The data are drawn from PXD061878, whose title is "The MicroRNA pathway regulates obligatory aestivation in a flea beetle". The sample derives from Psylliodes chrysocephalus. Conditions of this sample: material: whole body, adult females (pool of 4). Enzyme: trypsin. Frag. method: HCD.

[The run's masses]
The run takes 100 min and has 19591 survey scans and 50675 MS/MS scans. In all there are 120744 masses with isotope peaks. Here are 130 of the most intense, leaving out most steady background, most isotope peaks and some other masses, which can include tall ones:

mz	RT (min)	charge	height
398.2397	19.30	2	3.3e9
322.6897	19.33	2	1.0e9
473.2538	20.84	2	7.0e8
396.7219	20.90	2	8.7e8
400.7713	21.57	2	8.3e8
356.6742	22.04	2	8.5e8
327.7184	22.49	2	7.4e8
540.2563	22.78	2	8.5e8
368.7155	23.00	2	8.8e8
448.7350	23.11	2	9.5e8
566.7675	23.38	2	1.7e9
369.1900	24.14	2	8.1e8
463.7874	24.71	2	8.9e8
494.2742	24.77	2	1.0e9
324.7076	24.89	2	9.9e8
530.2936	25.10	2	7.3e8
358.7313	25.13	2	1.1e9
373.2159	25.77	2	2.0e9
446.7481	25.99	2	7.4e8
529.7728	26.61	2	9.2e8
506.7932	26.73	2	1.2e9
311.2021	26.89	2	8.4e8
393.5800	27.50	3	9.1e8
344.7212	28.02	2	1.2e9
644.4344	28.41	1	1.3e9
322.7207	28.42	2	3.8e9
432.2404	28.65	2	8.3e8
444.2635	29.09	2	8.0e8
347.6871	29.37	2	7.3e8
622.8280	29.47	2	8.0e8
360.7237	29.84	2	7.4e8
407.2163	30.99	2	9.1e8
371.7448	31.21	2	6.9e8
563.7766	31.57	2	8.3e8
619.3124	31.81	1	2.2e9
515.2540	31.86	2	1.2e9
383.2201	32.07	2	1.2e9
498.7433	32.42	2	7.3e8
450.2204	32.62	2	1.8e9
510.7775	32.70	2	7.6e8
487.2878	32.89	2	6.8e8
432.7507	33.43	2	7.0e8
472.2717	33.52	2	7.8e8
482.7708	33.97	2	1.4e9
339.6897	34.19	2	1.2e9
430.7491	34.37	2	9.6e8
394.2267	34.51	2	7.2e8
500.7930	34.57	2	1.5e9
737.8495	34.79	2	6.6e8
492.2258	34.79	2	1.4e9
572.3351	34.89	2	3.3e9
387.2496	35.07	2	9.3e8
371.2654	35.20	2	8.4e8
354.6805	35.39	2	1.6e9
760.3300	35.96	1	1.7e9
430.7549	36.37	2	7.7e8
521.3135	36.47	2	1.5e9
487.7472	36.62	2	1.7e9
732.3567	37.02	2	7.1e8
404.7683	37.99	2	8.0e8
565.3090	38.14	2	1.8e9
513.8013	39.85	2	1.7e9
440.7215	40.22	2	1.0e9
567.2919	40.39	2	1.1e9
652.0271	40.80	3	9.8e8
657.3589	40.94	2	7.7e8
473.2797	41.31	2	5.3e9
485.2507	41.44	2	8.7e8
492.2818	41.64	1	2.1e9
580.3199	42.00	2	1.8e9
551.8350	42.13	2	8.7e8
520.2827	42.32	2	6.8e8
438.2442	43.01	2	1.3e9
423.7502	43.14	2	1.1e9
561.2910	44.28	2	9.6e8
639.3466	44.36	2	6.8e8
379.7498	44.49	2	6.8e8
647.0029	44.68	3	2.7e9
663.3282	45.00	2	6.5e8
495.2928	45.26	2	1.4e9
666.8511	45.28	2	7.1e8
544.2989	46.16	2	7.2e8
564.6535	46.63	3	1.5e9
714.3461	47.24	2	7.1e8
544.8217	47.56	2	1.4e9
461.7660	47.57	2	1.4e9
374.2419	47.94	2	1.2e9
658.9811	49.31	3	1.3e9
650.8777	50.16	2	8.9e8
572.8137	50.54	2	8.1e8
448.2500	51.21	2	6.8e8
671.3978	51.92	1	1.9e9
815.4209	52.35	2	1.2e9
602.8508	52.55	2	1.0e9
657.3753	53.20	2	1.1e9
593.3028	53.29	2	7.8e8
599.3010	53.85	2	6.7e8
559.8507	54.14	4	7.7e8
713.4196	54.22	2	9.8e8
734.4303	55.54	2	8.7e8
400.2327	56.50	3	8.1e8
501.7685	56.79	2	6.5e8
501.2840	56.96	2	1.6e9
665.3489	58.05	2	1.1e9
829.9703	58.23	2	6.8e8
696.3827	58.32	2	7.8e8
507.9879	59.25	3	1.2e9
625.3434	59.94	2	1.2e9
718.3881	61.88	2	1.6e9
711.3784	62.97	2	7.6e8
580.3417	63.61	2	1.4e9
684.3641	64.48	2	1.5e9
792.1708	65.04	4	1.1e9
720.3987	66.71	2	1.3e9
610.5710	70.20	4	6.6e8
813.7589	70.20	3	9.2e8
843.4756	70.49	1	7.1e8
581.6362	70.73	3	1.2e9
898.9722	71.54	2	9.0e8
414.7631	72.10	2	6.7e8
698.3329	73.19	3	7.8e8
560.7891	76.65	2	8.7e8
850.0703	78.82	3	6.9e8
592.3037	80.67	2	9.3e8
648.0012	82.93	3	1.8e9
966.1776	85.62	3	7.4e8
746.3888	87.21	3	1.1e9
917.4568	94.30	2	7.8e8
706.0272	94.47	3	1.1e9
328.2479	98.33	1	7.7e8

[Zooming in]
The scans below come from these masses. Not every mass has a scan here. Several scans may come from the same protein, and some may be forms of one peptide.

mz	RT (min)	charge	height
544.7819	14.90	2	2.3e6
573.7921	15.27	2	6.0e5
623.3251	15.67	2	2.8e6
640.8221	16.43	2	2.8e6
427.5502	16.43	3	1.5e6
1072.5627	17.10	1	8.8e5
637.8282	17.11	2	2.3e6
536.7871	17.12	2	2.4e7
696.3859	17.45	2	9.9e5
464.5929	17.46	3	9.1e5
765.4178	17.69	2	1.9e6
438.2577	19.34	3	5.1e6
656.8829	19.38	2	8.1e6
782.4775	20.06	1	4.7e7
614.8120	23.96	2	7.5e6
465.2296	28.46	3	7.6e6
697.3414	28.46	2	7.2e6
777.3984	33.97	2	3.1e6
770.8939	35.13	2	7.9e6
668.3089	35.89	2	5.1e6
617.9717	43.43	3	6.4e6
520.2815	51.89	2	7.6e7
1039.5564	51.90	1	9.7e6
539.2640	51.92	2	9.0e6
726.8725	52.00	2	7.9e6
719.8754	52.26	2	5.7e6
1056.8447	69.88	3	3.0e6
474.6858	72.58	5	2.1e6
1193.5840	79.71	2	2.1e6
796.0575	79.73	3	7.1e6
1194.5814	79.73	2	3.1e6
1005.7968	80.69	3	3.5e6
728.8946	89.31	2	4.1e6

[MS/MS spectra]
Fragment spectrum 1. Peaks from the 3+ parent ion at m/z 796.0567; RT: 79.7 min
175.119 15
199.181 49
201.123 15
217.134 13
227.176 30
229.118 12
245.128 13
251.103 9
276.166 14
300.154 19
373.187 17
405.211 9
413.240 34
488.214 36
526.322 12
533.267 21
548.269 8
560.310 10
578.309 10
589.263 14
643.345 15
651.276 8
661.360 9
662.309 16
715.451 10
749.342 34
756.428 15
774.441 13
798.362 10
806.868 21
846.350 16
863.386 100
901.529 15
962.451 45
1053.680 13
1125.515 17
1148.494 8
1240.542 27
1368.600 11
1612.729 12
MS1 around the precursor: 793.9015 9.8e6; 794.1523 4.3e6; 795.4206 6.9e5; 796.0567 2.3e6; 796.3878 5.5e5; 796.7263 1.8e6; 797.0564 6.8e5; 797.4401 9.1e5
Possible peptides:
1) IIADIFTPFQDYVNSEQETR (firm, 99%)
Fragment matches: 863.386 = y(7); 199.181 = a(2); 962.451 = y(8); 488.214 = internal-PFQD; 749.342 = y(6); 413.240 = b(4); 227.176 = b(2); 1240.542 = y(10); 533.267 = y(4); 806.868 = y(13) 2+; 300.154 = internal-IAD; 1125.515 = y(9); 373.187 = internal-PFQ; 846.350 = y(7)-NH3; 662.309 = y(5); 201.123 = internal-DI-CO; 756.428 = b(7)-H2O; 175.119 = y(1); 276.166 = y(2); 774.441 = b(7); 217.134 = internal-PF-CO; 245.128 = internal-PF; 229.118 = internal-DI; 526.322 = b(5); 1612.729 = y(13); 1368.600 = y(11); 405.211 = y(3); 651.276 = internal-PFQDY

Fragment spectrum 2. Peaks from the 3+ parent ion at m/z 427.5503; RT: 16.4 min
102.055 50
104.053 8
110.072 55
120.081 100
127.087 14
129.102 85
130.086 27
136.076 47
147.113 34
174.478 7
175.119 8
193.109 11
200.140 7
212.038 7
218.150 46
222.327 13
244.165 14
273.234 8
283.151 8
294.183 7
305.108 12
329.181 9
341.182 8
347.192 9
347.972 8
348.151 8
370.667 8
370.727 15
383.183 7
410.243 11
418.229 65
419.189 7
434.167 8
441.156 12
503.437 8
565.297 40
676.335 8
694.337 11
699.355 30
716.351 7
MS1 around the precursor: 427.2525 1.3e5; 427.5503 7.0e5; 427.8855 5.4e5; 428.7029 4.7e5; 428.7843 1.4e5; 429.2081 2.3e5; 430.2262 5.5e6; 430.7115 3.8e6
Possible peptides:
1) VKETEEFAEAK (firm, 99%)
Fragment matches: 120.081 = Imm-F; 129.102 = y(1)-H2O; 418.229 = y(4); 102.055 = Imm-E; 218.150 = y(2); 565.297 = y(5); 147.113 = y(1); 130.086 = y(1)-NH3; 694.337 = y(6); 329.181 = y(3)-H2O; 347.192 = y(3); 676.335 = y(6)-H2O; 283.151 = y(5) 2+; 419.189 = internal-FAEA; 200.140 = y(2)-H2O; 716.351 = b(6)

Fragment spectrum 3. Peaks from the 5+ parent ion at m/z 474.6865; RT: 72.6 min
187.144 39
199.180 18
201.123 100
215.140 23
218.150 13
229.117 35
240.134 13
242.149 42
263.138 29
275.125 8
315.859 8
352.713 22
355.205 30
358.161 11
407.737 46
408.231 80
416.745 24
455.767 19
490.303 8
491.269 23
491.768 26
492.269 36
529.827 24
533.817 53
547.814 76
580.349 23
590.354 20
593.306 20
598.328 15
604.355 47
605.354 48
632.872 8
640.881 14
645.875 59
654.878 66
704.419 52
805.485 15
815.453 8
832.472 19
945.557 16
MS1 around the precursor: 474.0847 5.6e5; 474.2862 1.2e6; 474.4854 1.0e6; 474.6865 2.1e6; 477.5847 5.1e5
Possible peptides:
1) DIEKPLREIITILQVIHHAK as its M+3 isotope (firm, 99%)
Fragment matches: 201.123 = a(2); 408.231 = y(7)-NH3 2+; 547.814 = b(9) 2+; 654.878 = b(11) 2+; 645.875 = b(11)-H2O 2+; 704.419 = y(6); 605.354 = y(5); 604.355 = b(10) 2+; 242.149 = internal-LQ; 187.144 = internal-IT-CO; 492.269 = y(4); 229.117 = b(2); 355.205 = y(3); 491.768 = b(8) 2+ isotope; 529.827 = y(9) 2+; 416.745 = y(7) 2+; 215.140 = internal-IT; 580.349 = y(10) 2+; 491.269 = b(8) 2+; 352.713 = y(6) 2+; 832.472 = y(7); 945.557 = y(8); 218.150 = y(2); 358.161 = b(3); 315.859 = y(8) 3+; 815.453 = y(7)-NH3; 275.125 = internal-HH

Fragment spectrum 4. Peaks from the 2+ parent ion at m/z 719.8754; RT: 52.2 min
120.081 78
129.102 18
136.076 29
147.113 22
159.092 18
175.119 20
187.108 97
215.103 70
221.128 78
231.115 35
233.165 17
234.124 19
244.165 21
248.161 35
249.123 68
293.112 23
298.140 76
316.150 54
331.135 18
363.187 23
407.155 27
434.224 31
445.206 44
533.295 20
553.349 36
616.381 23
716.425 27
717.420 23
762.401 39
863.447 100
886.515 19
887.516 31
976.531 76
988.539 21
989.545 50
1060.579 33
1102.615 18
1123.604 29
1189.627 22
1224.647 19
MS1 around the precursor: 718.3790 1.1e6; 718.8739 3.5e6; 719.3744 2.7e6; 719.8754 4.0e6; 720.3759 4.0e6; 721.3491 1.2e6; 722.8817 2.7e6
Possible peptides:
1) DVTFLTTQVADTK (firm, 99%)
Fragment matches: 863.447 = y(8); 187.108 = a(2); 221.128 = internal-TF-CO; 120.081 = Imm-F; 976.531 = y(9); 298.140 = b(3)-H2O; 215.103 = b(2); 249.123 = internal-TF; 316.150 = b(3); 445.206 = b(4)-H2O; 762.401 = y(7); 248.161 = y(2); 231.115 = internal-TF-H2O; 434.224 = y(4); 1123.604 = y(10); 363.187 = y(3); 147.113 = y(1); 533.295 = y(5); 1224.647 = y(11); 129.102 = y(1)-H2O

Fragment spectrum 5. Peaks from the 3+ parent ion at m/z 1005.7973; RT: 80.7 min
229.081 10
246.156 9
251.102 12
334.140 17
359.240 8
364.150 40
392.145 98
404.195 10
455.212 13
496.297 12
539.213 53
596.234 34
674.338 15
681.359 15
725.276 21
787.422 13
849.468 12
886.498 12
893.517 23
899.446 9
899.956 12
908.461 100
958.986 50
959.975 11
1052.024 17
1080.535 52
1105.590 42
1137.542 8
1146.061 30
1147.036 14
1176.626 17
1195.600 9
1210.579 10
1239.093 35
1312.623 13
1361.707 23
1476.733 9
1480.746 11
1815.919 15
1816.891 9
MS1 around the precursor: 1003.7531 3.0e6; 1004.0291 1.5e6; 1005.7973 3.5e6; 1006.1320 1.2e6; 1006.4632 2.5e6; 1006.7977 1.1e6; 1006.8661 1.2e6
Possible peptides:
1) [Acetyl]-ADYFGEMGWTPLEDGQAPDHFLHLAR (firm, 99%)
Fragment matches: 908.461 = y(16) 2+; 392.145 = b(3); 539.213 = b(4); 1080.535 = y(19) 2+; 958.986 = y(17) 2+; 1105.590 = y(9); 364.150 = a(3); 1239.093 = y(22) 2+; 596.234 = b(5); 1146.061 = y(20) 2+; 1361.707 = y(12); 893.517 = y(7); 725.276 = b(6); 1176.626 = y(10); 334.140 = internal-FGE; 1052.024 = y(18) 2+; 681.359 = y(12) 2+; 1815.919 = y(16); 1312.623 = y(23) 2+; 455.212 = internal-PLED; 899.956 = y(16)-NH3 2+; 496.297 = y(4); 229.081 = b(2); 1210.579 = y(21) 2+; 246.156 = y(2); 1476.733 = y(13); 899.446 = y(16)-H2O 2+; 359.240 = y(3); 1137.542 = y(20)-NH3 2+

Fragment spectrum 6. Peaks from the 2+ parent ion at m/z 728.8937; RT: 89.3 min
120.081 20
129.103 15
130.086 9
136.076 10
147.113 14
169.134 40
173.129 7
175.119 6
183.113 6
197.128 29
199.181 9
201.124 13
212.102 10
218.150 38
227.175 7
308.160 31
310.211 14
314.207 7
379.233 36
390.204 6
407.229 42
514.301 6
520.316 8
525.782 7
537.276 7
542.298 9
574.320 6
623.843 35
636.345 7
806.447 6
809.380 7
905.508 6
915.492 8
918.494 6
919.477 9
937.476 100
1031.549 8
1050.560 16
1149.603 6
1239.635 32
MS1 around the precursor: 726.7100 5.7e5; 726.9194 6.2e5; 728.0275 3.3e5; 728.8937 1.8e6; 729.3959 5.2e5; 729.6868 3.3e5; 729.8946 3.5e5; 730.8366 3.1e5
Possible peptides: none found

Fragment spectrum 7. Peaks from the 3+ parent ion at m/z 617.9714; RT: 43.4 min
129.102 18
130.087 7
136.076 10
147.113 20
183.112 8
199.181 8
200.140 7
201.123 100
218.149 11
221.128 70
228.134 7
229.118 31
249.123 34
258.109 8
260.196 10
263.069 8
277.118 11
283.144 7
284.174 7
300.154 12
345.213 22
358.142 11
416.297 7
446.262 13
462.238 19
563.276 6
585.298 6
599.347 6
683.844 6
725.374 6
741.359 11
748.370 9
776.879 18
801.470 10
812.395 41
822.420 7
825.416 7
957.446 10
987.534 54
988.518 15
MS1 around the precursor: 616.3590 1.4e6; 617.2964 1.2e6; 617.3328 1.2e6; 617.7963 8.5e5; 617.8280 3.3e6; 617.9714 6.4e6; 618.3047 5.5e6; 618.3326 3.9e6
Possible peptides:
1) DLAADIQHYGQNLEHK (firm, 99%)
Fragment matches: 201.123 = a(2); 812.395 = y(14) 2+; 229.118 = b(2); 147.113 = y(1); 129.102 = y(1)-H2O; 776.879 = y(13) 2+; 300.154 = b(3); 741.359 = y(12) 2+; 136.076 = Imm-Y; 258.109 = internal-AAD; 825.416 = y(7); 228.134 = internal-NL; 284.174 = y(2); 130.087 = y(1)-NH3; 200.140 = internal-NL-CO; 683.844 = y(11) 2+; 563.276 = y(9) 2+

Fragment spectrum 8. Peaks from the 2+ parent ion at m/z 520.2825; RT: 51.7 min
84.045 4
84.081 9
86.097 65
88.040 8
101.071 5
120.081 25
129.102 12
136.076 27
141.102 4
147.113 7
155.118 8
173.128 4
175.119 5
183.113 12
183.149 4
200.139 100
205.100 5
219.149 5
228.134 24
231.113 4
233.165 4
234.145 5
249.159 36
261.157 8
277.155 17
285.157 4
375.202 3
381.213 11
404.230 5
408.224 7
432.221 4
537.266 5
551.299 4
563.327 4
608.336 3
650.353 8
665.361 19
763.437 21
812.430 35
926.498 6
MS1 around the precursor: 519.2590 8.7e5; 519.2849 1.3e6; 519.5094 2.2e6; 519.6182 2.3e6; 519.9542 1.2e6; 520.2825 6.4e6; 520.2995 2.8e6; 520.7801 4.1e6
Possible peptides:
1) NIFGGGLFSK (firm, 99%)
Fragment matches: 200.139 = a(2); 86.097 = Imm-L/I; 812.430 = y(8); 120.081 = Imm-F; 228.134 = b(2); 665.361 = y(7); 129.102 = y(1)-H2O; 381.213 = y(3); 84.081 = Imm-K-NH3; 147.113 = y(1); 234.145 = y(2); 404.230 = a(4); 432.221 = b(4); 285.157 = internal-GGGL; 375.202 = b(3); 608.336 = y(6)

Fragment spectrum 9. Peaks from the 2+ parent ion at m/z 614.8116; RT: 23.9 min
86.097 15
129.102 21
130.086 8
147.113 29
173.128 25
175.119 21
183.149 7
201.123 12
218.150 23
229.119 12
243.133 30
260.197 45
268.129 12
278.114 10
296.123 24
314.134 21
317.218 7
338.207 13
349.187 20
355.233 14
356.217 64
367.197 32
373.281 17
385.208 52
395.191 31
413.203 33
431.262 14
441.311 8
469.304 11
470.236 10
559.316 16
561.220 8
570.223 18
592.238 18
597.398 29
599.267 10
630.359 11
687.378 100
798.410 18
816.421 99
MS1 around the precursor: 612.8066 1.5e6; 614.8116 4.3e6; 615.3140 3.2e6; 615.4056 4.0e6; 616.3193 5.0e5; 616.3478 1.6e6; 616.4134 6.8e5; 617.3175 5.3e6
Possible peptides:
1) [Gln->pyro-Glu]-QTTVEGAQNVAK (firm, 99%)
Fragment matches: 687.378 = y(7); 816.421 = y(8); 385.208 = a(4); 413.203 = b(4); 395.191 = b(4)-H2O; 147.113 = y(1); 296.123 = b(3)-H2O; 218.150 = y(2); 314.134 = b(3); 129.102 = y(1)-H2O; 798.410 = y(8)-H2O; 559.316 = y(5); 431.262 = y(4); 229.119 = internal-VE; 201.123 = y(2)-NH3; 630.359 = y(6); 599.267 = b(6); 130.086 = y(1)-NH3; 317.218 = y(3)

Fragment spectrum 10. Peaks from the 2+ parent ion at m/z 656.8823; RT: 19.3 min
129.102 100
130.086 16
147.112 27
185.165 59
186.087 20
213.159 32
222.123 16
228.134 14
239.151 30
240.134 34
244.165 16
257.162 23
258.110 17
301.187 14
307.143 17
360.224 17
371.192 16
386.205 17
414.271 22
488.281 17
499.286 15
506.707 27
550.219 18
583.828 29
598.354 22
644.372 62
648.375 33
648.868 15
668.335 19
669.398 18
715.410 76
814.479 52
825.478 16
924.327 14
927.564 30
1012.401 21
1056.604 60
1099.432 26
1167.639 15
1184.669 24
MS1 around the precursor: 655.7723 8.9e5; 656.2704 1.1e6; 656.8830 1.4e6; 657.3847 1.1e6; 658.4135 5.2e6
Possible peptides:
1) KQELVAGVQNVK (firm, 99%)
Fragment matches: 129.102 = y(1)-H2O; 715.410 = y(7); 644.372 = y(6); 1056.604 = y(10); 185.165 = internal-LV-CO; 814.479 = y(8); 240.134 = b(2)-NH3; 648.375 = p-NH3 2+; 213.159 = internal-LV; 927.564 = y(9); 239.151 = b(2)-H2O; 583.828 = b(11) 2+; 147.112 = y(1); 1184.669 = y(11); 257.162 = b(2); 598.354 = b(5); 669.398 = b(6); 360.224 = y(3); 488.281 = y(4); 258.110 = internal-QE; 386.205 = b(3); 371.192 = internal-QEL; 825.478 = b(8); 130.086 = y(1)-NH3; 499.286 = b(4); 1167.639 = y(11)-NH3; 228.134 = internal-VQ

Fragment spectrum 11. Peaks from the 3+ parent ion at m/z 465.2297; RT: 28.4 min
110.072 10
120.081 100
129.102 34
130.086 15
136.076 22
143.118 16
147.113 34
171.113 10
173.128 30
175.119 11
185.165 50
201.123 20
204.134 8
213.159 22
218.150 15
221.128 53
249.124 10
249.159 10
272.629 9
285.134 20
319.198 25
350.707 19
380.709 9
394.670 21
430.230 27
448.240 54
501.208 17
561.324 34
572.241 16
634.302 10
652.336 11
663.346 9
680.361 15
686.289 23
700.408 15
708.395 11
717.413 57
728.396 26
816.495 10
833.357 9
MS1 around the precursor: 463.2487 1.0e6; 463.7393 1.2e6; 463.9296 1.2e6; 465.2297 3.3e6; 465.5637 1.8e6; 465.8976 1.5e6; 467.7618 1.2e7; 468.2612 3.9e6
Possible peptides:
1) FHDTANFLETAK (firm, 99%)
Fragment matches: 120.081 = Imm-F; 448.240 = y(4); 129.102 = y(1)-H2O; 147.113 = y(1); 561.324 = y(5); 430.230 = y(4)-H2O; 319.198 = y(3); 686.289 = b(6); 285.134 = b(2); 201.123 = y(2)-NH3; 501.208 = b(4); 572.241 = b(5); 130.086 = y(1)-NH3; 218.150 = y(2); 708.395 = y(6); 110.072 = Imm-H; 833.357 = b(7)

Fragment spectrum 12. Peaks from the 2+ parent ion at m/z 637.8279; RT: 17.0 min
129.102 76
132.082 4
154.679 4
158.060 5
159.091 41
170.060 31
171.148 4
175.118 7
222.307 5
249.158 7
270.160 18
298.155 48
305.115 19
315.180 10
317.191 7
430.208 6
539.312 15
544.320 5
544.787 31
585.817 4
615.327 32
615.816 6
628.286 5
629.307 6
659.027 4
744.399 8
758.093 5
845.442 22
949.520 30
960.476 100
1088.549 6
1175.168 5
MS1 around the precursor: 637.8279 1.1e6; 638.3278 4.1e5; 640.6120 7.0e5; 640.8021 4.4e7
Possible peptides:
1) WKDTEAQVAAR (firm, 99%)
Fragment matches: 960.476 = y(9); 298.155 = b(2)-NH3; 159.091 = Imm-W; 544.787 = y(10) 2+; 845.442 = y(8); 315.180 = b(2); 744.399 = y(7); 175.118 = y(1); 317.191 = y(3); 629.307 = p-NH3 2+; 430.208 = b(3); 1088.549 = y(10); 544.320 = y(5)

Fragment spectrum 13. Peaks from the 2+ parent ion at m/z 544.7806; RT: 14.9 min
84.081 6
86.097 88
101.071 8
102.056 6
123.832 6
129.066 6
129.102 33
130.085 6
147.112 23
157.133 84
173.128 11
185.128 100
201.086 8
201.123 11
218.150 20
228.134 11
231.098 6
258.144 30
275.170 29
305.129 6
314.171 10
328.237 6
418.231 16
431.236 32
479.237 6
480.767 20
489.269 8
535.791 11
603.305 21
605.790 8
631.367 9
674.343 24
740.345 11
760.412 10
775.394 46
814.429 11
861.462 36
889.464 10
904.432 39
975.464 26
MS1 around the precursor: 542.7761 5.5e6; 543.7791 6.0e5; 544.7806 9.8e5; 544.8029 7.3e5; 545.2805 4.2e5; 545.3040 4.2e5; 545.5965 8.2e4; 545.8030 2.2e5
Possible peptides:
1) LAETANAAEAK (firm, 99%)
Fragment matches: 185.128 = b(2); 86.097 = Imm-L/I; 157.133 = a(2); 775.394 = y(8); 904.432 = y(9); 129.102 = y(1)-H2O; 975.464 = y(10); 674.343 = y(7); 147.112 = y(1); 603.305 = y(6); 218.150 = y(2); 418.231 = y(4); 201.123 = y(2)-NH3; 314.171 = b(3); 201.086 = internal-AE; 489.269 = y(5); 130.085 = y(1)-NH3; 84.081 = Imm-K-NH3; 479.237 = y(10)-H2O 2+; 231.098 = internal-ET; 102.056 = Imm-E

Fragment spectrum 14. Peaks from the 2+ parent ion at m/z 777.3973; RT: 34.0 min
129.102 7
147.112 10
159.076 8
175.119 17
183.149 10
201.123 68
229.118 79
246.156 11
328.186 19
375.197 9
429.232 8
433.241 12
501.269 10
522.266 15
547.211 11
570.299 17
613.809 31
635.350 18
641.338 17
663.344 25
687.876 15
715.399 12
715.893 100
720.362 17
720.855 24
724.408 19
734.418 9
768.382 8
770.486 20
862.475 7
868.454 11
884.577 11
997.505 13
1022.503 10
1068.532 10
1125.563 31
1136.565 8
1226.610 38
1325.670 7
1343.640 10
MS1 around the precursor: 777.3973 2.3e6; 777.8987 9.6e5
Possible peptides:
1) DIVTGAENLAHNTAK (firm, 99%)
Fragment matches: 229.118 = b(2); 201.123 = a(2); 1226.610 = y(12); 613.809 = y(12) 2+; 1125.563 = y(11); 663.344 = y(13) 2+; 328.186 = b(3); 641.338 = y(6); 570.299 = y(5); 997.505 = y(9); 433.241 = y(4); 868.454 = y(8); 1068.532 = y(10); 147.112 = y(1); 159.076 = internal-TG; 429.232 = b(4); 129.102 = y(1)-H2O; 1325.670 = y(13)

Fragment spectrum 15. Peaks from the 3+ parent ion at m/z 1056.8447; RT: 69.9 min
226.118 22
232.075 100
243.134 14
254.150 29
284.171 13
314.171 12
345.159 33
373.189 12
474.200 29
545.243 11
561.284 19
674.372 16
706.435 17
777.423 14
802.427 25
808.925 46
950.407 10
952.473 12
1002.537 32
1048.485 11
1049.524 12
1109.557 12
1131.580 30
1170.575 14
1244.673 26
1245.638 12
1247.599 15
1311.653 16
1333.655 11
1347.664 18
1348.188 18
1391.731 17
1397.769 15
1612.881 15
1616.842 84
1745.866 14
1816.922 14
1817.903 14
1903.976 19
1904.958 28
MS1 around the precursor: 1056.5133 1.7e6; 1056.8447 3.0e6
Possible peptides: unknown

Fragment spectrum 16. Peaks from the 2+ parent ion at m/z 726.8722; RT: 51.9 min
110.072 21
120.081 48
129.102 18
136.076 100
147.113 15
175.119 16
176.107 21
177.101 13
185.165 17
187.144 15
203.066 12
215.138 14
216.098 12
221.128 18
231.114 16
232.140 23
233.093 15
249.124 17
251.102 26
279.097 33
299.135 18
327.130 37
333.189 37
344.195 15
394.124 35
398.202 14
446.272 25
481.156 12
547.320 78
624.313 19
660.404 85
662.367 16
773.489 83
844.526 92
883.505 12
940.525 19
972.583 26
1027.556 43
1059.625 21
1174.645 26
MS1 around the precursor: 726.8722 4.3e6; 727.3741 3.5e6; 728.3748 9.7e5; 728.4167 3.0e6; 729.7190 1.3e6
Possible peptides:
1) YDDSQALLTITGR (firm, 99%)
Fragment matches: 136.076 = Imm-Y; 844.526 = y(8); 660.404 = y(6); 773.489 = y(7); 547.320 = y(5); 333.189 = y(3); 394.124 = b(3); 279.097 = b(2); 972.583 = y(9); 1174.645 = y(11); 251.102 = a(2); 446.272 = y(4); 232.140 = y(2); 1059.625 = y(10); 175.119 = y(1); 187.144 = internal-LT-CO; 215.138 = internal-LT; 216.098 = internal-SQ; 203.066 = internal-DS; 481.156 = b(4)

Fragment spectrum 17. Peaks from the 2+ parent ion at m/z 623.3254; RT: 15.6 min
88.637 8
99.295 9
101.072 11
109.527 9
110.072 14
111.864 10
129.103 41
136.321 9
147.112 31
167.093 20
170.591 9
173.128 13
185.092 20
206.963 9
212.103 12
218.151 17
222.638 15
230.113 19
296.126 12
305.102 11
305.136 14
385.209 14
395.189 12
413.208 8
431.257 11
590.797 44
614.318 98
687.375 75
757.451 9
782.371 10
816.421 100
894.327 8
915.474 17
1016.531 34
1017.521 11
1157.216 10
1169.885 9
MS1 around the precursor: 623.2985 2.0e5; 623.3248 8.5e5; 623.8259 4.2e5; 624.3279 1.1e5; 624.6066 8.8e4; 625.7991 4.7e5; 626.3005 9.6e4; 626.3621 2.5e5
Compared with scan 9, this peptide measures about 17.03 Da heavier. Shared peaks include that scan's y(1), y(2), y(4), y(7) and y(8).
Possible peptides:
1) QTTVEGAQNVAK (firm, 99%)
Fragment matches: 816.421 = y(8); 614.318 = p-H2O 2+; 687.375 = y(7); 129.103 = y(1)-H2O; 1016.531 = y(10); 147.112 = y(1); 230.113 = b(2); 218.151 = y(2); 915.474 = y(9); 212.103 = b(2)-H2O; 431.257 = y(4); 101.072 = a(1); 413.208 = b(4)-NH3

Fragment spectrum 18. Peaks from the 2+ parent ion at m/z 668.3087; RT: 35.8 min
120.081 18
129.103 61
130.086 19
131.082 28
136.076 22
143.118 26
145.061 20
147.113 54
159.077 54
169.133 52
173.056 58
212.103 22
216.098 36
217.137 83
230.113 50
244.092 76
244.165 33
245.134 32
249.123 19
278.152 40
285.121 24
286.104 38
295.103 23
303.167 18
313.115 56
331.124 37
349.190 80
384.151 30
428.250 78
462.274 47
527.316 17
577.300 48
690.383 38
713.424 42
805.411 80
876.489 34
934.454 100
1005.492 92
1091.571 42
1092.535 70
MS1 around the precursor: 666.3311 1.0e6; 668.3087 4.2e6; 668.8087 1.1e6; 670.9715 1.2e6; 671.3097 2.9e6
Possible peptides:
1) GDASAEDIDIAMK (firm, 99%)
Fragment matches: 934.454 = y(8); 1005.492 = y(9); 805.411 = y(7); 349.190 = y(3); 244.092 = b(3); 129.103 = y(1)-H2O; 173.056 = b(2); 313.115 = b(4)-H2O; 147.113 = y(1); 159.077 = internal-AS; 230.113 = internal-ASA; 577.300 = y(5); 462.274 = y(4); 278.152 = y(2); 690.383 = y(6); 331.124 = b(4); 216.098 = a(3); 384.151 = b(5)-H2O; 131.082 = internal-AS-CO; 212.103 = internal-ASA-H2O; 145.061 = a(2); 130.086 = y(1)-NH3
Another precursor seems to contribute: IMNTYSVVPSPK/2 at m/z 668.35, with 244.165 = y(2); 428.250 = y(4); 527.316 = y(5); 1091.571 = y(10); 1092.535 = b(10)

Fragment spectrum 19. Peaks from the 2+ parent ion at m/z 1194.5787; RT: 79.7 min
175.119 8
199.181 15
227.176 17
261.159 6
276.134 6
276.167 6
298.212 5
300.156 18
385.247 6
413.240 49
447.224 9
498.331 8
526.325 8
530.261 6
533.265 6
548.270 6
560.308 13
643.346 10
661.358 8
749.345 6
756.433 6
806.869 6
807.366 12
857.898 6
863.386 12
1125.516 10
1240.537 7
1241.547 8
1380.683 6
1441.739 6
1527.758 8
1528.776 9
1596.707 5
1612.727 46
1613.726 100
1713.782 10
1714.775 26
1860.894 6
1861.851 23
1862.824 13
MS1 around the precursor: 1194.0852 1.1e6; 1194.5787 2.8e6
Possible peptides:
1) IIADIFTPFQ[Deamidated]DYVNSEQETR as its M+1 isotope (fair, 70%)
2) IIADIFTPFQDYVNSEQETR as its M+2 isotope (speculative, 20%)
The extra dalton could be deamidation or an isotope peak.
Fragment matches (top candidate): 1613.726 = y(13); 413.240 = b(4); 1714.775 = y(14); 1861.851 = y(15); 300.156 = internal-IAD; 227.176 = b(2); 199.181 = a(2); 863.386 = y(7); 807.366 = y(13) 2+; 1125.516 = y(9); 447.224 = internal-ADIF; 498.331 = a(5); 1241.547 = y(10) isotope; 175.119 = y(1); 526.325 = b(5); 1240.537 = y(10); 276.167 = y(2); 385.247 = a(4); 756.433 = b(7)-H2O; 261.159 = internal-IF; 857.898 = y(14) 2+; 533.265 = y(4); 749.345 = y(6); 298.212 = b(3); 1596.707 = y(13)-NH3

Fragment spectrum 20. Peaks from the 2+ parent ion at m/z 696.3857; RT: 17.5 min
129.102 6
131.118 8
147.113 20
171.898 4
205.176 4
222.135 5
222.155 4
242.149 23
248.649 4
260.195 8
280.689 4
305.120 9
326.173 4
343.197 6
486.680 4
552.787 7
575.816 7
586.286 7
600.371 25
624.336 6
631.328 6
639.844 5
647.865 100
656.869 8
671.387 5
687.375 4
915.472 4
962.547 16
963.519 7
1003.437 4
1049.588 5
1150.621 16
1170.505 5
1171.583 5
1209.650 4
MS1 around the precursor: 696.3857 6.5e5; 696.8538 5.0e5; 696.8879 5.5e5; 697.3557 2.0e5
Possible peptides:
1) IQTSPHQPSGVIK (firm, 99%)
Fragment matches: 600.371 = y(6); 242.149 = b(2); 147.113 = y(1); 1150.621 = y(11); 962.547 = y(9); 260.195 = y(2); 575.816 = y(11) 2+; 129.102 = y(1)-H2O; 631.328 = y(12)-NH3 2+; 343.197 = b(3); 639.844 = y(12) 2+; 1049.588 = y(10); 326.173 = b(3)-NH3; 687.375 = p-H2O 2+

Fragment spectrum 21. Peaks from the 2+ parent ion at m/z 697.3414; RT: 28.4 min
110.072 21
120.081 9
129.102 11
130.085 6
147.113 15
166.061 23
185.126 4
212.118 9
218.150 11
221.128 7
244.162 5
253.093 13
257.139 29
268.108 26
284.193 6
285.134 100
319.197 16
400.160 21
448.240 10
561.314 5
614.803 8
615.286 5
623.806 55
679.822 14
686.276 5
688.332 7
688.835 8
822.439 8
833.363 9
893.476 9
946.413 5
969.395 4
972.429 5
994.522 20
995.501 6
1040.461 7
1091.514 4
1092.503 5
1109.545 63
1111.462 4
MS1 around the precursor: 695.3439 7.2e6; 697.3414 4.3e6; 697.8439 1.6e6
The same neutral mass as scan 11, at another charge and at about the same time. Recurring here: that scan's b(2), b(7), y(1), y(2), y(3) and y(4).
Possible peptides:
1) FHDTANFLETAK (firm, 99%)
Fragment matches: 285.134 = b(2); 1109.545 = y(10); 623.806 = y(11) 2+; 257.139 = a(2); 400.160 = b(3); 110.072 = Imm-H; 994.522 = y(9); 319.197 = y(3); 147.113 = y(1); 253.093 = internal-HD; 129.102 = y(1)-H2O; 218.150 = y(2); 448.240 = y(4); 833.363 = b(7); 893.476 = y(8); 120.081 = Imm-F; 688.835 = p-NH3 2+; 614.803 = y(11)-H2O 2+; 822.439 = y(7); 688.332 = p-H2O 2+; 130.085 = y(1)-NH3; 615.286 = b(11)-H2O 2+

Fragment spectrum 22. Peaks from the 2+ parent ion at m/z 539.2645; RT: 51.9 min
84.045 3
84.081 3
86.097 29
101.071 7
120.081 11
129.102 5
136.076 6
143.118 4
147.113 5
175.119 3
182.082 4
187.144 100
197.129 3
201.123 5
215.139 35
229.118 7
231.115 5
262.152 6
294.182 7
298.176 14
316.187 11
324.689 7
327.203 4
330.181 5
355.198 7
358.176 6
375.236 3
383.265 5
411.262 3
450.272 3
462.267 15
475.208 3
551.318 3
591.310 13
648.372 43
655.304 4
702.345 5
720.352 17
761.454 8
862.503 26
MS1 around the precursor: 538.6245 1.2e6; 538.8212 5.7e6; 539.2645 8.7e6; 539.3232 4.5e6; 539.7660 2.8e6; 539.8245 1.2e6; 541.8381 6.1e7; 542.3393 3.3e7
Possible peptides:
1) [Gln->pyro-Glu]-QFVEESLSR (firm, 99%)
Fragment matches: 86.097 = Imm-L/I; 720.352 = y(6); 462.267 = y(4); 591.310 = y(5); 120.081 = Imm-F; 101.071 = Imm-Q; 358.176 = b(3); 262.152 = y(2); 231.115 = a(2); 702.345 = y(6)-H2O; 330.181 = a(3); 375.236 = y(3); 175.119 = y(1); 84.045 = a(1)
Another precursor seems to contribute: TLTLPTGVFK/2 at m/z 538.82, with 147.113 = y(1); 215.139 = b(2); 294.182 = y(2); 316.187 = b(3); 450.272 = y(4); 551.318 = y(5); 648.372 = y(6); 761.454 = y(7); 862.503 = y(8)

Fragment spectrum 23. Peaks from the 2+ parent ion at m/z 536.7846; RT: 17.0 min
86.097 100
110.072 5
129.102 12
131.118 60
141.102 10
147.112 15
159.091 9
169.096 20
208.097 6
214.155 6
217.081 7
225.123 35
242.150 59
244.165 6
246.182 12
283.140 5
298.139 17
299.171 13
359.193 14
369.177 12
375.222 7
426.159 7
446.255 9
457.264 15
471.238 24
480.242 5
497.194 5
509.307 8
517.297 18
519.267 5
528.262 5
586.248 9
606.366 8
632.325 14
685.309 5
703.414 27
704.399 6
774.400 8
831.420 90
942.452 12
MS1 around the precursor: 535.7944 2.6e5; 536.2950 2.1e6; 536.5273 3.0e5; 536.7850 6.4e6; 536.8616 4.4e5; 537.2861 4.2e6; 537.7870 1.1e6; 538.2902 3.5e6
Possible peptides:
1) LQGAADAAEVK (firm, 99%)
Fragment matches: 86.097 = Imm-L/I; 831.420 = y(9); 242.150 = b(2); 225.123 = b(2)-NH3; 471.238 = y(10)-H2O 2+; 517.297 = y(5); 147.112 = y(1); 632.325 = y(6); 299.171 = b(3); 942.452 = y(10)-NH3; 246.182 = y(2); 129.102 = y(1)-H2O; 774.400 = y(8); 375.222 = y(3); 214.155 = a(2); 480.242 = y(10) 2+

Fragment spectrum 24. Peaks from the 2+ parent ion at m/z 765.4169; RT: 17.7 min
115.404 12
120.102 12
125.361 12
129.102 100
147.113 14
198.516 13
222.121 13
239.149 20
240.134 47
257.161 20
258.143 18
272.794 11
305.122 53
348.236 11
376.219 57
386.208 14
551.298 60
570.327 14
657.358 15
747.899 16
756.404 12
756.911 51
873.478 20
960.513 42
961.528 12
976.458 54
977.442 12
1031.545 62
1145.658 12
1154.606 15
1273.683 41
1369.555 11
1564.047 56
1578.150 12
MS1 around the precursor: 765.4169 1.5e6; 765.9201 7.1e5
Possible peptides:
1) KQELASGVQNVTQK (firm, 99%)
Fragment matches: 129.102 = y(1)-H2O; 1031.545 = y(10); 376.219 = y(3); 756.911 = p-NH3 2+; 240.134 = b(2)-NH3; 960.513 = y(9); 1273.683 = y(12); 239.149 = b(2)-H2O; 257.161 = b(2); 873.478 = y(8); 258.143 = y(2)-NH3; 1154.606 = b(11); 657.358 = b(6); 570.327 = b(5); 386.208 = b(3); 147.113 = y(1); 756.404 = p-H2O 2+

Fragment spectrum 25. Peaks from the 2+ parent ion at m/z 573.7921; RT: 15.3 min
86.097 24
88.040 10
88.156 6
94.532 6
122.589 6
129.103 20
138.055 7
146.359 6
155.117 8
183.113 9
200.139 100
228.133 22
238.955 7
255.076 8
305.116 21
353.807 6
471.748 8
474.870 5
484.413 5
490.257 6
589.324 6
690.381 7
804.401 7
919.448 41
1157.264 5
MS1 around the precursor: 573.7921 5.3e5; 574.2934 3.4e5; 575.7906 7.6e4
Possible peptides:
1) NIDNTVQNTK (good, 85%)
Fragment matches: 200.139 = a(2); 919.448 = y(8); 86.097 = Imm-L/I; 228.133 = b(2); 129.103 = y(1)-H2O; 88.040 = Imm-D; 690.381 = y(6); 589.324 = y(5); 490.257 = y(4)

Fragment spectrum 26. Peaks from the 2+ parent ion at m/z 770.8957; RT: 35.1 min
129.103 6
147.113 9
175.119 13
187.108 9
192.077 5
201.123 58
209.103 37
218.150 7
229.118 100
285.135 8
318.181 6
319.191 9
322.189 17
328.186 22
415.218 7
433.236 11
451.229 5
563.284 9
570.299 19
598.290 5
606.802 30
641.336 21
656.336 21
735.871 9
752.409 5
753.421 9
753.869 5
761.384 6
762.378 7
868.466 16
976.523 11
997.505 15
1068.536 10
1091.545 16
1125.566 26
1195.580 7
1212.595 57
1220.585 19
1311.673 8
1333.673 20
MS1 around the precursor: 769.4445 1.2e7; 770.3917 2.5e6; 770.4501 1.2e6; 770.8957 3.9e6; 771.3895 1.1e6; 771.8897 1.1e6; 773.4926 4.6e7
Possible peptides:
1) DLVSGAENLAHNTAK as its M+1 isotope (firm, 99%)
Fragment matches: 229.118 = b(2); 201.123 = a(2); 1212.595 = y(12); 209.103 = internal-AH; 606.802 = y(12) 2+; 1125.566 = y(11); 328.186 = b(3); 656.336 = y(13) 2+; 641.336 = y(6); 570.299 = y(5); 322.189 = internal-LAH; 868.466 = y(8); 997.505 = y(9); 433.236 = y(4); 1068.536 = y(10); 147.113 = y(1); 563.284 = y(11) 2+; 187.108 = internal-VS; 1311.673 = y(13); 1195.580 = y(12)-NH3; 218.150 = y(2); 415.218 = b(4); 761.384 = p-H2O 2+; 129.103 = y(1)-H2O; 598.290 = y(12)-NH3 2+

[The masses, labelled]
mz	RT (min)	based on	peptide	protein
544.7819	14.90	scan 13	LAETANAAEAK	Uncharacterized protein (A0A9P0GE83)
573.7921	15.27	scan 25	NIDNTVQNTK	Uncharacterized protein (A0A9P0GE83)
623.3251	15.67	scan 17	QTTVEGAQNVAK	Uncharacterized protein (A0A9P0GE83)
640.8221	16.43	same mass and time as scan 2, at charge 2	VKETEEFAEAK	Uncharacterized protein (A0A9P0GE83)
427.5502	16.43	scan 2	VKETEEFAEAK	Uncharacterized protein (A0A9P0GE83)
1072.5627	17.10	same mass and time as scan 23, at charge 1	LQGAADAAEVK	Uncharacterized protein (A0A9P0GE83)
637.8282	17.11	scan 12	WKDTEAQVAAR	Uncharacterized protein (A0A9P0GE83)
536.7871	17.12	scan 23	LQGAADAAEVK	Uncharacterized protein (A0A9P0GE83)
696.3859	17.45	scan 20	IQTSPHQPSGVIK	Endopolygalacturonase (A0A9P0GBQ8)
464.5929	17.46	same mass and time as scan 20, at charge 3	IQTSPHQPSGVIK	Endopolygalacturonase (A0A9P0GBQ8)
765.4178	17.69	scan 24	KQELASGVQNVTQK	Uncharacterized protein (A0A9P0GE83)
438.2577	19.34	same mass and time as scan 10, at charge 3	KQELVAGVQNVK	Uncharacterized protein (A0A9P0GE83)
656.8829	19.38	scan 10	KQELVAGVQNVK	Uncharacterized protein (A0A9P0GE83)
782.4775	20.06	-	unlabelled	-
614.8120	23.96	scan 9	[Gln->pyro-Glu]-QTTVEGAQNVAK	Uncharacterized protein (A0A9P0GE83)
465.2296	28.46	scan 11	FHDTANFLETAK	Uncharacterized protein (A0A9P0GE83)
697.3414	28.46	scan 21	FHDTANFLETAK	Uncharacterized protein (A0A9P0GE83)
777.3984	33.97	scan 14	DIVTGAENLAHNTAK	Uncharacterized protein (A0A9P0GE83)
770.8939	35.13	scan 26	DLVSGAENLAHNTAK as its M+1 isotope	Uncharacterized protein (A0A9P0GE83)
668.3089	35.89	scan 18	GDASAEDIDIAMK	3-hydroxyacyl-CoA dehydrogenase (A0A9P0CJ37)
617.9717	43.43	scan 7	DLAADIQHYGQNLEHK	Uncharacterized protein (A0A9P0GE83)
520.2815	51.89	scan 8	NIFGGGLFSK	Uncharacterized protein (A0A9P0GE83)
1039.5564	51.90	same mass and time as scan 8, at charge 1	NIFGGGLFSK	Uncharacterized protein (A0A9P0GE83)
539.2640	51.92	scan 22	[Gln->pyro-Glu]-QFVEESLSR	3-hydroxyacyl-CoA dehydrogenase (A0A9P0CJ37)
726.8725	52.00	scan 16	YDDSQALLTITGR	Endopolygalacturonase (A0A9P0GBQ8)
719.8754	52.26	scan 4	DVTFLTTQVADTK	Endopolygalacturonase (A0A9P0GBQ8)
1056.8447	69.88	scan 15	unlabelled	-
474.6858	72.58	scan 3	DIEKPLREIITILQVIHHAK as its M+3 isotope	Translin (A0A9P0CH46)
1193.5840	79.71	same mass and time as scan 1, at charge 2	IIADIFTPFQDYVNSEQETR	Translin (A0A9P0CH46)
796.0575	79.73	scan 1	IIADIFTPFQDYVNSEQETR	Translin (A0A9P0CH46)
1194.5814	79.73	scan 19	IIADIFTPFQ[Deamidated]DYVNSEQETR as its M+1 isotope (uncertain)	Translin (A0A9P0CH46)
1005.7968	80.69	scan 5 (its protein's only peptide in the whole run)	[Acetyl]-ADYFGEMGWTPLEDGQAPDHFLHLAR	E3 ubiquitin-protein ligase RNF181 (A0A9P0GEK3) (rests on one peptide)
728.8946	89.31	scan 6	unlabelled	-

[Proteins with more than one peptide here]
- Scans 1, 3 and 19: 2 peptides of Translin (PSYICH_LOCUS91, A0A9P0CH46). These scans cover residues 7-26 and 35-54 of its 236 residues.
- Scans 2, 7, 8, 9, 10, 11, 12, 13, 14, 17, 21, 23, 24, 25 and 26: 13 peptides of Uncharacterized protein (PSYICH_LOCUS7382, A0A9P0GE83). These scans cover residues 124-145, 199-214, 244-254, 306-319, 348-362, 410-424, 448-470, 624-635, 884-893, 1082-1093 and 1120-1129 of its 1130 residues.
- Scans 4, 16 and 20: 3 peptides of Endopolygalacturonase (PSYICH_LOCUS5988, A0A9P0GBQ8). These scans cover residues 95-107 and 271-296 of its 376 residues.
- Scans 18 and 22: 2 peptides of 3-hydroxyacyl-CoA dehydrogenase (PSYICH_LOCUS2114, A0A9P0CJ37). These scans cover residues 87-95 and 233-245 of its 311 residues.